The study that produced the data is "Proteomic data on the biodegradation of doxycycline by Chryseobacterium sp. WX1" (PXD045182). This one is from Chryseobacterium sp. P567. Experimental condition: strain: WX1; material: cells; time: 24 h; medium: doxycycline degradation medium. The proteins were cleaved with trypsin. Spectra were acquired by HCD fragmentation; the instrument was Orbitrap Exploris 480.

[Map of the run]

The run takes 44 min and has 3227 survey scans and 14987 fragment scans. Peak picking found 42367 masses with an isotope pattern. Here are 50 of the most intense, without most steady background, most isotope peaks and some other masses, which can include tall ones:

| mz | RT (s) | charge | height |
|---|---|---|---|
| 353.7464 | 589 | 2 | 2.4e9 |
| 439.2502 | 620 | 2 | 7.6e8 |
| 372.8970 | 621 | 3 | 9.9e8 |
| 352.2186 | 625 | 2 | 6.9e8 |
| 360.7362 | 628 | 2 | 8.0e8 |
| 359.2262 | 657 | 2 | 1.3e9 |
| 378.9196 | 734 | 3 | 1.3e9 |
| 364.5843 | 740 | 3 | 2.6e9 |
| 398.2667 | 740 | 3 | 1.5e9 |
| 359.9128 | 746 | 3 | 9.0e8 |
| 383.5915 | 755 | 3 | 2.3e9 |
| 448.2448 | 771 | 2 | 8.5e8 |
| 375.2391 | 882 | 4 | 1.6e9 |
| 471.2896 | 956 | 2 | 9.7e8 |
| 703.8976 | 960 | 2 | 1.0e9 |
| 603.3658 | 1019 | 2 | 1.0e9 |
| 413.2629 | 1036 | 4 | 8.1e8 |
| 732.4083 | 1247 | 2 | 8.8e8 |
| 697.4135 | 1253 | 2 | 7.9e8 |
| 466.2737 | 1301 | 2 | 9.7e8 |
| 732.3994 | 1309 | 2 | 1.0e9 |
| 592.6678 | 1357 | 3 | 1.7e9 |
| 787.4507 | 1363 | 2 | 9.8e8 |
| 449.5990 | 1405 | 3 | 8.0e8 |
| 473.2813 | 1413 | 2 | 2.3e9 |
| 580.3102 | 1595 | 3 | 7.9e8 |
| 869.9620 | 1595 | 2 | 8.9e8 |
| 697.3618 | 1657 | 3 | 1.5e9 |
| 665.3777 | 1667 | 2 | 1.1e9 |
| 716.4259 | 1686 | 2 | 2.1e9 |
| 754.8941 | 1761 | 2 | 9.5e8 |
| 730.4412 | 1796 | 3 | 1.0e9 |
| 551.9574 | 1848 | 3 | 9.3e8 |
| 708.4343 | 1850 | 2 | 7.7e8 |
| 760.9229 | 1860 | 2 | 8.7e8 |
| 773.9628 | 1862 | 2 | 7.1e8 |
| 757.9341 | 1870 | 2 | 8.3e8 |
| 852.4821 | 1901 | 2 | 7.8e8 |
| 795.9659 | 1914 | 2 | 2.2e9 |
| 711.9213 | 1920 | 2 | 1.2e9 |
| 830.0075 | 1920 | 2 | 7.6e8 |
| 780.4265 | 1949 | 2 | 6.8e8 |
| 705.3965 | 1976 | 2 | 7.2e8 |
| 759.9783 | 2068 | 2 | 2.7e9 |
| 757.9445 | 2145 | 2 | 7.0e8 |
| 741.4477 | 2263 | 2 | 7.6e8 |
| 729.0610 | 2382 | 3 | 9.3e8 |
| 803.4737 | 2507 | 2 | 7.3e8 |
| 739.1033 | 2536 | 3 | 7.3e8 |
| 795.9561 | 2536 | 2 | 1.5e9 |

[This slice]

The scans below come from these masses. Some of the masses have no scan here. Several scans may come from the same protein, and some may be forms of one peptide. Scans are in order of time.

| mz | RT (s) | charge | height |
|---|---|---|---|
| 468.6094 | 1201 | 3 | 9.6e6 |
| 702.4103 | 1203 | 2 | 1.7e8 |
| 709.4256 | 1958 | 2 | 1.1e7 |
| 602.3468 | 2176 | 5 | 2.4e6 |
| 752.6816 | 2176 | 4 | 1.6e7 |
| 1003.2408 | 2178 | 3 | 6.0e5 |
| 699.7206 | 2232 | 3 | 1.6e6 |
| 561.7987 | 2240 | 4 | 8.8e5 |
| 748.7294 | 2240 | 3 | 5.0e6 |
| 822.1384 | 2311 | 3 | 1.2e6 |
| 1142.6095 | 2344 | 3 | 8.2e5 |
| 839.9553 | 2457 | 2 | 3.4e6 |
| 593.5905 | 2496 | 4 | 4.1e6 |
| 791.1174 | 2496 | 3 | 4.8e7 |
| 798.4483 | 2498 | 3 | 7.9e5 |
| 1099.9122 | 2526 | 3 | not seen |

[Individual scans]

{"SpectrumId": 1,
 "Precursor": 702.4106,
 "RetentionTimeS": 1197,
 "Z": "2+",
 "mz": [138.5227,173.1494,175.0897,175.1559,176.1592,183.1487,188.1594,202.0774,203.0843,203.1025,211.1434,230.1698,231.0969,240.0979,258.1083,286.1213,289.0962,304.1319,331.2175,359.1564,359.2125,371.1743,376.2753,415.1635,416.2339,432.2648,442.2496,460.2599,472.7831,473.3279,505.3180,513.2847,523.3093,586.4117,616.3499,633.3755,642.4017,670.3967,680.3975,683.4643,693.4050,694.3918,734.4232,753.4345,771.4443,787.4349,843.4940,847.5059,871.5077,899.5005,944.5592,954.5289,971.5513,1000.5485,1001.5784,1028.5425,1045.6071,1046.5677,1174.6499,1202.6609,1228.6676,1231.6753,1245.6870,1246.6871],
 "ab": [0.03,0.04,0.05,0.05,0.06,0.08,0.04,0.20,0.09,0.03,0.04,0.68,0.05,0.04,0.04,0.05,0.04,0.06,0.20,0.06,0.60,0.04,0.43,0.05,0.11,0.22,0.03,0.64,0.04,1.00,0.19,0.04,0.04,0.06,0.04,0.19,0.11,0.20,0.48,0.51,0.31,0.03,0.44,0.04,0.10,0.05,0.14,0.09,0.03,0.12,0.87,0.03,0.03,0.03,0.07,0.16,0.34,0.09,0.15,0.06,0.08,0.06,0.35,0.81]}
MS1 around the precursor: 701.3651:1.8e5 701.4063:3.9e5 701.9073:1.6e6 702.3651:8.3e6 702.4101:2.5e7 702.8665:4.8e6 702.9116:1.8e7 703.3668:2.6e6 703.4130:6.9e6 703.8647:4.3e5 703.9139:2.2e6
Ion assignments: 944.5592 = y6, 230.1698 = cleaved tag, 460.2599 = b2, 359.2125 = b1, 734.4232 = y4, 376.2753 = y1, 1045.6071 = y7, 693.4050 = p-H2O²⁺, 432.2648 = a2, 670.3967 = b4, 331.2175 = a1, 505.3180 = y2, 633.3755 = y3, 1028.5425 = b7, 899.5005 = b6, 642.4017 = a4, 771.4443 = b5, 847.5059 = y5, 183.1487 = internal PI-CO, 359.1564 = internal TQE, 211.1434 = internal PI, 472.7831 = y6²⁺, 240.0979 = internal QE-H2O, 258.1083 = internal QE, 753.4345 = b5-H2O, 523.3093 = y7²⁺, 616.3499 = y3-NH3, 1000.5485 = a7, 442.2496 = b2-H2O, 871.5077 = a6
Peptide call: [+229.1629]-ETPITQEK[+229.1629]
Est. probability: 99%
Next best: n/a

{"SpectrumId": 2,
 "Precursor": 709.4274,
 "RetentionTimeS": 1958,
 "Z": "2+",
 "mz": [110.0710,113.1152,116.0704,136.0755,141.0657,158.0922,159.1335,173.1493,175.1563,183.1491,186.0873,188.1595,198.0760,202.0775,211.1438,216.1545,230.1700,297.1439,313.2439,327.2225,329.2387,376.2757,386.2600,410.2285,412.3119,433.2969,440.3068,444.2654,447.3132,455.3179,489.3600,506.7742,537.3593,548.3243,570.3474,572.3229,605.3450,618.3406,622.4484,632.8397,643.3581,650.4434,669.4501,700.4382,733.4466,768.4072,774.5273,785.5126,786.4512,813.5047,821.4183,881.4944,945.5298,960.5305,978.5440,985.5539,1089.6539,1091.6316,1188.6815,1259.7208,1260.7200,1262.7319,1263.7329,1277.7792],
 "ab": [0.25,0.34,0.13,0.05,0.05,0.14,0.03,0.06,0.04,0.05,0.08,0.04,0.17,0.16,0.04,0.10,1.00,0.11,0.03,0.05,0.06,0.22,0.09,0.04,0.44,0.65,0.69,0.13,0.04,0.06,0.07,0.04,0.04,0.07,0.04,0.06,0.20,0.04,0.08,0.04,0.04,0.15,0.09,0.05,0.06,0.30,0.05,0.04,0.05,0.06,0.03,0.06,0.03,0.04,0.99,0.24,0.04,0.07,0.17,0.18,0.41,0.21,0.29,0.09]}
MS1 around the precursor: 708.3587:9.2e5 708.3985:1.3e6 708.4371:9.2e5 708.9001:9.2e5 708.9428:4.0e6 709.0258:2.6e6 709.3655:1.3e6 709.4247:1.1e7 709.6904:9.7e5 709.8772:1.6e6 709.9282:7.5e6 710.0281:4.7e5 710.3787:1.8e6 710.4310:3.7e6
Ion assignments: 230.1700 = cleaved tag, 978.5440 = y7, 440.3068 = b2, 433.2969 = y2, 412.3119 = a2, 768.4072 = y5, 985.5539 = b7, 376.2757 = y1, 605.3450 = y4, 650.4434 = b4, 622.4484 = a4, 1091.6316 = y8, 548.3243 = y3, 813.5047 = b5, 881.4944 = y6, 327.2225 = b1, 136.0755 = Y immonium, 183.1491 = internal LP-CO, 537.3593 = b3, 960.5305 = y7-H2O, 211.1438 = internal LP, 785.5126 = a5
Peptide call: [+229.1629]-PLPIYGDGK[+229.1629]
Est. probability: 99%
Next best: n/a

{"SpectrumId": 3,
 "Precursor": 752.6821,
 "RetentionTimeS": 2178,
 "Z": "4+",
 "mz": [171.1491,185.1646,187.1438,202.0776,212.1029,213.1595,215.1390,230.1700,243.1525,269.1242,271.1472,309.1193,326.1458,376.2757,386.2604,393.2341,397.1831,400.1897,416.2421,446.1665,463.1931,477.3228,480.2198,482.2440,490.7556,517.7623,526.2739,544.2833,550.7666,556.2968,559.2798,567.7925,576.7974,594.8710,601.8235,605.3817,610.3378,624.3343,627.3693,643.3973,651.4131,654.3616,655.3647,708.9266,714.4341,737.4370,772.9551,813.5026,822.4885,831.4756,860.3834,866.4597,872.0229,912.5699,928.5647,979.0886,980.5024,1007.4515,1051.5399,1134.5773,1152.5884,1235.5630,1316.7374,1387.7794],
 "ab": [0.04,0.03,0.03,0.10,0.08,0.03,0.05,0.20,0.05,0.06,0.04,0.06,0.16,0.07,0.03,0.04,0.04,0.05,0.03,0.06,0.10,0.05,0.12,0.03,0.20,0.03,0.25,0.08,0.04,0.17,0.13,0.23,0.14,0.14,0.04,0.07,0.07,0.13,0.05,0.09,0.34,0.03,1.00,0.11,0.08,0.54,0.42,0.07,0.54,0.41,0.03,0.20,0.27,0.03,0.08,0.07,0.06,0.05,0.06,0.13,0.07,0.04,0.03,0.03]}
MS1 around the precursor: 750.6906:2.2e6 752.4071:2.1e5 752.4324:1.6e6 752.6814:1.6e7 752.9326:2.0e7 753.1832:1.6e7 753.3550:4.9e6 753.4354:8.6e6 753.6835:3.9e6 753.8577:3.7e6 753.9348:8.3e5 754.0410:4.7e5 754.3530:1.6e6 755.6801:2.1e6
Ion assignments: 655.3647 = b3, 822.4885 = y11²⁺, 737.4370 = y9²⁺, 772.9551 = y10²⁺, 831.4756 = y5, 651.4131 = y7²⁺, 872.0229 = y12²⁺, 866.4597 = b5, 230.1700 = cleaved tag, 556.2968 = b2, 326.1458 = internal PNN, 594.8710 = y6²⁺, 1134.5773 = b8-H2O, 708.9266 = y8²⁺, 643.3973 = internal GDIK[+229.1629], 928.5647 = y13²⁺, 212.1029 = internal PN, 1152.5884 = b8, 376.2757 = y1, 979.0886 = y14²⁺, 605.3817 = y3, 1051.5399 = b7, 980.5024 = b6, 477.3228 = y2, 627.3693 = a3, 215.1390 = internal TL, 397.1831 = internal PNNA, 393.2341 = b1, 213.1595 = internal LV, 416.2421 = y5²⁺, 185.1646 = internal LV-CO, 187.1438 = internal TL-CO
Peptide call: [+229.1629]-YYVPNNATLVVAGDIK[+229.1629]PEQTK[+229.1629]
Est. probability: 99%
Next best: n/a

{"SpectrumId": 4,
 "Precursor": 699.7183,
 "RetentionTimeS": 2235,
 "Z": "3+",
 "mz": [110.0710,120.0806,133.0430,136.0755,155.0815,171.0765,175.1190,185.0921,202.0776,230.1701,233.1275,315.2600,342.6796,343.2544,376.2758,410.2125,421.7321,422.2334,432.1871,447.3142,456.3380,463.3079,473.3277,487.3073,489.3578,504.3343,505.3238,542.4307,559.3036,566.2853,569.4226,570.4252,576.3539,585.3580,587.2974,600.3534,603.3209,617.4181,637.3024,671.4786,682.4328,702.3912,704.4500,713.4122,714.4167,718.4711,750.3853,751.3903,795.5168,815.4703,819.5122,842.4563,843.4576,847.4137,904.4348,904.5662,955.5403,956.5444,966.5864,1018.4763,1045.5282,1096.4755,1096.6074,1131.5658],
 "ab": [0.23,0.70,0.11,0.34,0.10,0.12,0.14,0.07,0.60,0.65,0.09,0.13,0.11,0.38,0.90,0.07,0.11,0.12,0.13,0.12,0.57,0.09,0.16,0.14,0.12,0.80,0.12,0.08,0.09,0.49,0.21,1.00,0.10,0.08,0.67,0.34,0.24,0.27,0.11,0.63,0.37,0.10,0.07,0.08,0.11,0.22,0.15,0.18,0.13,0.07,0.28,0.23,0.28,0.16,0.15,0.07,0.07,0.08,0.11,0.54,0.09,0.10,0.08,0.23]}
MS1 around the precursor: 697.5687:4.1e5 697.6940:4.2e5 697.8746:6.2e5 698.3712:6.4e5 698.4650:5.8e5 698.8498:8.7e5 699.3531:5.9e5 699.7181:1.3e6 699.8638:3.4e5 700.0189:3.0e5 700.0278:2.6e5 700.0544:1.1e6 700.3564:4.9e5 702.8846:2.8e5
Ion assignments: 376.2758 = y1, 504.3343 = y2, 120.0806 = F immonium, 587.2974 = b3, 230.1701 = cleaved tag, 1018.4763 = b7, 136.0755 = Y immonium, 819.5122 = y5, 617.4181 = y3, 1131.5658 = b8, 718.4711 = y4, 847.4137 = b5, 904.4348 = b6, 487.3073 = y2-NH3, 432.1871 = internal PYGN, 966.5864 = y6, 559.3036 = a3
Peptide call: [+229.1629]-DNQPYGNLFTTIQK[+229.1629]
Est. probability: 99%
Next best: n/a

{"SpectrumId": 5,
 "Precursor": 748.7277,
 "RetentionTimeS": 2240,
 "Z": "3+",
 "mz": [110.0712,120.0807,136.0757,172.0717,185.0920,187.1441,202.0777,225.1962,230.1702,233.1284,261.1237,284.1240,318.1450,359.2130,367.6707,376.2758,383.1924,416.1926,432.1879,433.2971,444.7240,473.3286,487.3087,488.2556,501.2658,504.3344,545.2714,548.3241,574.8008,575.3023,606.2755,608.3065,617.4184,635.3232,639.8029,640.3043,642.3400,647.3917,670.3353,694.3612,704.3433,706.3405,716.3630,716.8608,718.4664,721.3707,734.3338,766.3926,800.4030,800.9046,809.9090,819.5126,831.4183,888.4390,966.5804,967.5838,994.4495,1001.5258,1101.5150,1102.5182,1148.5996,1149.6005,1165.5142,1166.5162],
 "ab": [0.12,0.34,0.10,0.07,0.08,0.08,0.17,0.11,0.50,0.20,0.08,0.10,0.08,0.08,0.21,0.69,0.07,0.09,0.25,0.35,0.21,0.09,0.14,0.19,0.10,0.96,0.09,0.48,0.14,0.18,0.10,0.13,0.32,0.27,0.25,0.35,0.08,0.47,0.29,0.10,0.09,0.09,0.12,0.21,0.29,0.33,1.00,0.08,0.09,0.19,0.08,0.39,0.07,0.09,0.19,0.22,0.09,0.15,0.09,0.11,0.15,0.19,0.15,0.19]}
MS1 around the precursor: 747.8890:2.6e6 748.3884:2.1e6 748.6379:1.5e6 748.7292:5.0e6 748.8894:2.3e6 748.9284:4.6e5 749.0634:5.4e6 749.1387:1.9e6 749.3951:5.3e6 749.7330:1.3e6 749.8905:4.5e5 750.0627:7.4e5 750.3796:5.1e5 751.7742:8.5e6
Relative to scan 4, this peptide measures about 147.03 Da heavier. Recurring here: scan 4's y1, y2, y3, y4, y5 and y6. Shifted by that mass: scan 4's b3 to 734.3338 (b4 here), b5 to 994.4495 (b6 here), b7 to 1165.5142 (b8 here).
Ion assignments: 734.3338 = b4, 504.3344 = y2, 376.2758 = y1, 230.1702 = cleaved tag, 819.5126 = y5, 120.0807 = F immonium, 617.4184 = y3, 718.4664 = y4, 670.3353 = b4-CH4SO, 432.1879 = internal PYGN, 967.5838 = y6 isotope, 1166.5162 = b8 isotope, 966.5804 = y6, 1165.5142 = b8, 487.3087 = y2-NH3, 1102.5182 = b8-CH4SO isotope, 606.2755 = b3, 136.0757 = Y immonium, 994.4495 = b6, 1101.5150 = b8-CH4SO, 706.3405 = a4, 545.2714 = internal PYGNL, 318.1450 = internal PYG
Peptide call: [+229.1629]-M[+15.9949]DNQPYGNLFTTIQK[+229.1629]
Est. probability: 99%
Next best: n/a

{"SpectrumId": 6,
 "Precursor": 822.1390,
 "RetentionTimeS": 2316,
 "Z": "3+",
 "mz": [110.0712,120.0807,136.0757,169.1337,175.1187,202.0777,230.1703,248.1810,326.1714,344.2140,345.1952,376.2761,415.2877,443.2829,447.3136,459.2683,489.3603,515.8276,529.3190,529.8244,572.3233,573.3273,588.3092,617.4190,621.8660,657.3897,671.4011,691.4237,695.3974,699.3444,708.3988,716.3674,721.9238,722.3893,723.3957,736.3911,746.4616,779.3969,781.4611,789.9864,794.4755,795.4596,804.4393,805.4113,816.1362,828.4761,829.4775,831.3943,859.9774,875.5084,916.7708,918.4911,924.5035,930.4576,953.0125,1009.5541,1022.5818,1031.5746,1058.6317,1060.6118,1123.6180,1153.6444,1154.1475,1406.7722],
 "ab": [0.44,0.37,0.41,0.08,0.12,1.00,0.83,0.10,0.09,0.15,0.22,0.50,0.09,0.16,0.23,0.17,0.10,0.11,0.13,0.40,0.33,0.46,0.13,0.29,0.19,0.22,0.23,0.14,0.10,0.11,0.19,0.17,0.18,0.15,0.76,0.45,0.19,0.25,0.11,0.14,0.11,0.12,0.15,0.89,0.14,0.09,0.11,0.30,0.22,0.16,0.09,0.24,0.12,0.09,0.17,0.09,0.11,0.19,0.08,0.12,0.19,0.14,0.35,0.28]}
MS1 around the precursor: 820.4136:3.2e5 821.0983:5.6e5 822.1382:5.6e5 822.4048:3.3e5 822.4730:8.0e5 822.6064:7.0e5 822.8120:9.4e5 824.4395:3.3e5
Ion assignments: 230.1703 = cleaved tag, 376.2761 = y1, 529.8244 = b5²⁺, 120.0807 = F immonium, 617.4190 = y4, 1406.7722 = y11, 447.3136 = y2, 671.4011 = b8²⁺, 345.1952 = b1, 859.9774 = b11²⁺, 746.4616 = y5, 621.8660 = b7²⁺, 1123.6180 = y8, 721.9238 = b9²⁺, 953.0125 = b13²⁺, 875.5084 = y6, 816.1362 = p-H2O³⁺, 795.4596 = b10²⁺, 924.5035 = b12²⁺, 1060.6118 = y15²⁺, 1022.5818 = y7, 1009.5541 = b14²⁺, 1058.6317 = b5
Peptide call: [+229.1629]-DLGWK[+229.1629]PSVTFEEGLAK[+229.1629]
Est. probability: 99%
Next best: n/a

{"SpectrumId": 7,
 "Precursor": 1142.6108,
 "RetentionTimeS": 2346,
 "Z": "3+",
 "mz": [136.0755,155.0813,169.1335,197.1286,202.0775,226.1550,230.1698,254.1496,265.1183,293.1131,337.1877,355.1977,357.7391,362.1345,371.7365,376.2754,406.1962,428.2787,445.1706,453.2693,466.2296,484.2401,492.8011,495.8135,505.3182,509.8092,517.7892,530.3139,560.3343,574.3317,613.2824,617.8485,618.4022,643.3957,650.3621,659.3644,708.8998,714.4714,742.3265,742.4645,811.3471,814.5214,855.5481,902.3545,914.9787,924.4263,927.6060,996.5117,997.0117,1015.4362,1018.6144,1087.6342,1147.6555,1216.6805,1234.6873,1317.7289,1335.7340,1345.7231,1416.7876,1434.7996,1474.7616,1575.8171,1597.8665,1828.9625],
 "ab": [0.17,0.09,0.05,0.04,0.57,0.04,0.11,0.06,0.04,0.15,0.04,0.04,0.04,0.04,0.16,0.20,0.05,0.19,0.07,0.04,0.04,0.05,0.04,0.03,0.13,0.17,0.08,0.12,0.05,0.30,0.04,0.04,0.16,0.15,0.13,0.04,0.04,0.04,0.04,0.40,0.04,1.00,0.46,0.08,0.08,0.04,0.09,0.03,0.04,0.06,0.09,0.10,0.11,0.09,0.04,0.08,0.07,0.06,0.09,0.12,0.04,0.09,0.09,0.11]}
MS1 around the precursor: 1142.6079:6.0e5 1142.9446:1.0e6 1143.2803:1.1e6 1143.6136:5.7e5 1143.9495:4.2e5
Ion assignments: 814.5214 = y5, 855.5481 = b6, 742.4645 = b5, 574.3317 = b8²⁺, 376.2754 = y1, 428.2787 = b6²⁺, 509.8092 = b7²⁺, 136.0755 = Y immonium, 618.4022 = y3, 371.7365 = b5²⁺, 293.1131 = internal YE, 643.3957 = b4, 505.3182 = y2, 530.3139 = b3, 1434.7996 = b11, 230.1698 = cleaved tag, 1147.6555 = b8, 1828.9625 = y14, 1087.6342 = y7, 1018.6144 = b7, 927.6060 = y6, 1575.8171 = y11, 1597.8665 = b12, 1416.7876 = b11-H2O, 155.0813 = internal PG, 1216.6805 = y8, 1317.7289 = b10-H2O, 914.9787 = y14²⁺, 1335.7340 = b10, 1345.7231 = y9, 254.1496 = internal PGV, 406.1962 = internal IYE, 484.2401 = internal PGVTE, 169.1335 = internal PV-CO, 997.0117 = y15²⁺ isotope, 197.1286 = internal PV, 659.3644 = b10-H2O²⁺, 613.2824 = internal PGVTEE, 1474.7616 = y10, 355.1977 = internal PGVT, 714.4714 = a5, 708.8998 = b11-H2O²⁺, 265.1183 = internal YE-CO, 1234.6873 = b9, 617.8485 = b9²⁺, 996.5117 = y15²⁺
Peptide call: K[+229.1629]GDIVIYESTVYPGVTEEEC[+57.0215]IPVLEK[+229.1629]
Est. probability: 90%
Next best: [+229.1629]-KGDIVIYESTVYPGVTEEEC[+57.0215]IPVLEK[+229.1629] - 5%
Localization is not certain.

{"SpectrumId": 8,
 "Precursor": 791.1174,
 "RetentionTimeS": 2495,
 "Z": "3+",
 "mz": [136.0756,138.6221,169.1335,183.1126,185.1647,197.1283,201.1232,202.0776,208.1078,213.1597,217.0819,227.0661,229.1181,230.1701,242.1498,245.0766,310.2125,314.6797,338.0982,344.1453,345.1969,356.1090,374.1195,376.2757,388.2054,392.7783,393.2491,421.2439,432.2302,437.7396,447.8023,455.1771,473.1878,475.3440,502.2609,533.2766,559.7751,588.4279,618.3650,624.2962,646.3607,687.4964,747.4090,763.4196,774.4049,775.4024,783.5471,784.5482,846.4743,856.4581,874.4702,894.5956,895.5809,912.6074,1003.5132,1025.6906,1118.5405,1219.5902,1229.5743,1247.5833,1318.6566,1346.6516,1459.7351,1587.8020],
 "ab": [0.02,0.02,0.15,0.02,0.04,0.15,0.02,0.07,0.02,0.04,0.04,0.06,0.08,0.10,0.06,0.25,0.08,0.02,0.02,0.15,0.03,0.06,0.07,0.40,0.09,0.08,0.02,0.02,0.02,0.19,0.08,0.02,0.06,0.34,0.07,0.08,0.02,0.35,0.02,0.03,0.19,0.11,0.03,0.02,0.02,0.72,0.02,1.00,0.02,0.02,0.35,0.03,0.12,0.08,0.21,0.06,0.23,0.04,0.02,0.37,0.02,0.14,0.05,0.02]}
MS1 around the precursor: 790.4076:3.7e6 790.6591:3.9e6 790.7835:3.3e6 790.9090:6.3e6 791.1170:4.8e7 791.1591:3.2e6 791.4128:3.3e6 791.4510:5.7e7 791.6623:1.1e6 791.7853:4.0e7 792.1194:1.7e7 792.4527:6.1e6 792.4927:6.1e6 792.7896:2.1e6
Ion assignments: 784.5482 = y5, 775.4024 = b5, 376.2757 = y1, 1247.5833 = b9, 588.4279 = y3, 874.4702 = b6, 475.3440 = y2, 245.0766 = internal ED, 1118.5405 = b8, 1003.5132 = b7, 646.3607 = b4, 197.1283 = internal PV, 344.1453 = internal VED, 169.1335 = internal PV-CO, 1346.6516 = b10, 895.5809 = y6-NH3, 687.4964 = y4, 230.1701 = cleaved tag, 912.6074 = y6, 310.2125 = internal PVL, 533.2766 = b3, 392.7783 = y5²⁺, 229.1181 = internal EV, 374.1195 = internal EDE, 1025.6906 = y7, 227.0661 = internal ED-H2O, 473.1878 = internal EVED, 356.1090 = internal EDE-H2O, 242.1498 = internal LQ, 1459.7351 = b11, 1219.5902 = a9, 217.0819 = internal ED-CO, 185.1647 = internal VL-CO, 213.1597 = internal VL, 747.4090 = a5, 345.1969 = b1, 201.1232 = internal EV-CO, 846.4743 = a6, 1318.6566 = a10, 856.4581 = b6-H2O, 618.3650 = a4, 1587.8020 = b12, 432.2302 = b2, 1229.5743 = b9-H2O
Peptide call: [+229.1629]-DSTLEVEDEVLQPVLVK[+229.1629]
Est. probability: 99%
Next best: n/a

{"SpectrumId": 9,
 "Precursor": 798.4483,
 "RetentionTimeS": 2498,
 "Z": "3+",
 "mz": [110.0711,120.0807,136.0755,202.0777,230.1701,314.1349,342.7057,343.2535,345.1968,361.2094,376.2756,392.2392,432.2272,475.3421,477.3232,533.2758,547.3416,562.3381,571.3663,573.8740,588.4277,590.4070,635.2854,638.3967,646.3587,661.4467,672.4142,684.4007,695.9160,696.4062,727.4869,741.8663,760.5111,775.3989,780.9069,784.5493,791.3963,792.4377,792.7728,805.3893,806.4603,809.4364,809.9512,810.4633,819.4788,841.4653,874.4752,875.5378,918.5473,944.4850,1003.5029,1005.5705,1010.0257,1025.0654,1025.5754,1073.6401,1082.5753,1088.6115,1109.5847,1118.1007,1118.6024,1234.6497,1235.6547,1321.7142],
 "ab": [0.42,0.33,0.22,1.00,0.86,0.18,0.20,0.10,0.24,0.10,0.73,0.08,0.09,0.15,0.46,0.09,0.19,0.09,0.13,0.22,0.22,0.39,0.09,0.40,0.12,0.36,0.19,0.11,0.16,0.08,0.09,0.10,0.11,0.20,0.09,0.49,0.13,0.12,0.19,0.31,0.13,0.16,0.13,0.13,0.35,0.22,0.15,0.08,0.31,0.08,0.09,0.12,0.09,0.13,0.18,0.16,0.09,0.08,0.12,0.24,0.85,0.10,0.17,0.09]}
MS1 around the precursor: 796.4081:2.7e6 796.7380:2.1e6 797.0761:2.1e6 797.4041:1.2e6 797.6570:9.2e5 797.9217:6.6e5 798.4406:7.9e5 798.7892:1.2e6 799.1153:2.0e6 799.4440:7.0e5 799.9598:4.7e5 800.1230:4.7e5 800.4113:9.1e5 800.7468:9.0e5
Ion assignments: nothing assigned
Peptide call: unassigned

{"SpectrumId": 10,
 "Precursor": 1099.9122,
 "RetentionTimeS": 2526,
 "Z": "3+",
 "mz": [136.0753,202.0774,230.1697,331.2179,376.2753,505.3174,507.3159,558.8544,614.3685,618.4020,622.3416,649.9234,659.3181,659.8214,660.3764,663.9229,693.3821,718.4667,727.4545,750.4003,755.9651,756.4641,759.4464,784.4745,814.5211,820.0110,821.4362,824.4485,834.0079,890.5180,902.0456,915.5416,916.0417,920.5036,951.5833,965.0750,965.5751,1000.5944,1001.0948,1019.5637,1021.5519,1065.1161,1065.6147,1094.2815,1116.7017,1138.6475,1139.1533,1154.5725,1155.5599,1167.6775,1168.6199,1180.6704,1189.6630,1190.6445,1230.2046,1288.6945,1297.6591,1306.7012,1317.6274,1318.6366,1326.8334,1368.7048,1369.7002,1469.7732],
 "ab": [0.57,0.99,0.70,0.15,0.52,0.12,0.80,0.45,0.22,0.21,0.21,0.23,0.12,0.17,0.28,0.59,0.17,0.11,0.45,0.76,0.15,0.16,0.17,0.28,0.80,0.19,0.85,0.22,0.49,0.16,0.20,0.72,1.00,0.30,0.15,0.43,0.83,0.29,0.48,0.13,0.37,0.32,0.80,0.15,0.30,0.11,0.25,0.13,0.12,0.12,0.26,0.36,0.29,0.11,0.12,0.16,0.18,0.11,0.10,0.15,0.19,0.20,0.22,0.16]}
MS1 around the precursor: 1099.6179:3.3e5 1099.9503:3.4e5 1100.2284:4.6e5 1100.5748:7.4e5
Against scan 7, this peptide measures about 128.10 Da lighter. The peaks in common include that scan's y1, y2, y3 and y5. Shifted by that mass: scan 7's b5 to 614.3685 (b4 here), b6 to 727.4545 (b5 here), b7 to 890.5180 (b6 here), b8 to 1019.5637 (b7 here), b11 to 1306.7012 (b10 here).
Ion assignments: 814.5211 = y5, 230.1697 = cleaved tag, 136.0753 = Y immonium, 376.2753 = y1, 727.4545 = b5, 614.3685 = b4, 618.4020 = y3, 1288.6945 = b10-H2O, 890.5180 = b6, 1469.7732 = b11, 1019.5637 = b7, 505.3174 = y2, 1306.7012 = b10
Peptide call: [+229.1629]-GDIVIYESTVYPGVTEEEC[+57.0215]IPVLEK[+229.1629]
Est. probability: 90%
Next best: n/a

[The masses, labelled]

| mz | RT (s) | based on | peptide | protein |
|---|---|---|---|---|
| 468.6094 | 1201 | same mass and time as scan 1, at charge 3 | [+229.1629]-ETPITQEK[+229.1629] | Insulinase family protein (A0A411DQ58) |
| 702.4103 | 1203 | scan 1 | [+229.1629]-ETPITQEK[+229.1629] | Insulinase family protein (A0A411DQ58) |
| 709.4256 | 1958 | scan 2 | [+229.1629]-PLPIYGDGK[+229.1629] | rfbB |
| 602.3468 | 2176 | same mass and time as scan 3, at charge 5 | [+229.1629]-YYVPNNATLVVAGDIK[+229.1629]PEQTK[+229.1629] | Insulinase family protein (A0A411DQ58) |
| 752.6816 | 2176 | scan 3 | [+229.1629]-YYVPNNATLVVAGDIK[+229.1629]PEQTK[+229.1629] | Insulinase family protein (A0A411DQ58) |
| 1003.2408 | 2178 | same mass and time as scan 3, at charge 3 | [+229.1629]-YYVPNNATLVVAGDIK[+229.1629]PEQTK[+229.1629] | Insulinase family protein (A0A411DQ58) |
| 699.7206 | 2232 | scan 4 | [+229.1629]-DNQPYGNLFTTIQK[+229.1629] | Insulinase family protein (A0A411DQ58) |
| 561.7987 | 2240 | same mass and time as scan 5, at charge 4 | [+229.1629]-M[+15.9949]DNQPYGNLFTTIQK[+229.1629] | Insulinase family protein (A0A411DQ58) |
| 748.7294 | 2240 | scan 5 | [+229.1629]-M[+15.9949]DNQPYGNLFTTIQK[+229.1629] | Insulinase family protein (A0A411DQ58) |
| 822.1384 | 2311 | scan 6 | [+229.1629]-DLGWK[+229.1629]PSVTFEEGLAK[+229.1629] | rfbB |
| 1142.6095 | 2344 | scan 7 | K[+229.1629]GDIVIYESTVYPGVTEEEC[+57.0215]IPVLEK[+229.1629] (site uncertain) | Nucleotide sugar dehydrogenase (A0A411DQT2) |
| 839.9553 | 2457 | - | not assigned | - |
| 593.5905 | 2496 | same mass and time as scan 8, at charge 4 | [+229.1629]-DSTLEVEDEVLQPVLVK[+229.1629] | Nucleotide sugar dehydrogenase (A0A411DQT2) |
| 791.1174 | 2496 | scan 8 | [+229.1629]-DSTLEVEDEVLQPVLVK[+229.1629] | Nucleotide sugar dehydrogenase (A0A411DQT2) |
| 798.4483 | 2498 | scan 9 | not assigned | - |
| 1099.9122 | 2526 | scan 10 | [+229.1629]-GDIVIYESTVYPGVTEEEC[+57.0215]IPVLEK[+229.1629] | Nucleotide sugar dehydrogenase (A0A411DQT2) |

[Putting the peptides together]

- Scans 1, 3, 4 and 5: 4 peptides of Insulinase family protein (EU348_15445, A0A411DQ58, Chryseobacterium indologenes). These scans cover residues 154-168, 202-222 and 245-252 of its 437 residues.
- Scans 2 and 6: 2 peptides of dTDP-glucose 4,6-dehydratase (rfbB, A0AAJ1VJY9, Chryseobacterium gambrini). These scans cover residues 220-228 and 315-330 of its 359 residues.
- Scans 7, 8 and 10: 3 peptides of Nucleotide sugar dehydrogenase (EU348_16750, A0A411DQT2, Chryseobacterium indologenes). These scans cover residues 47-63 and 121-146 of its 431 residues.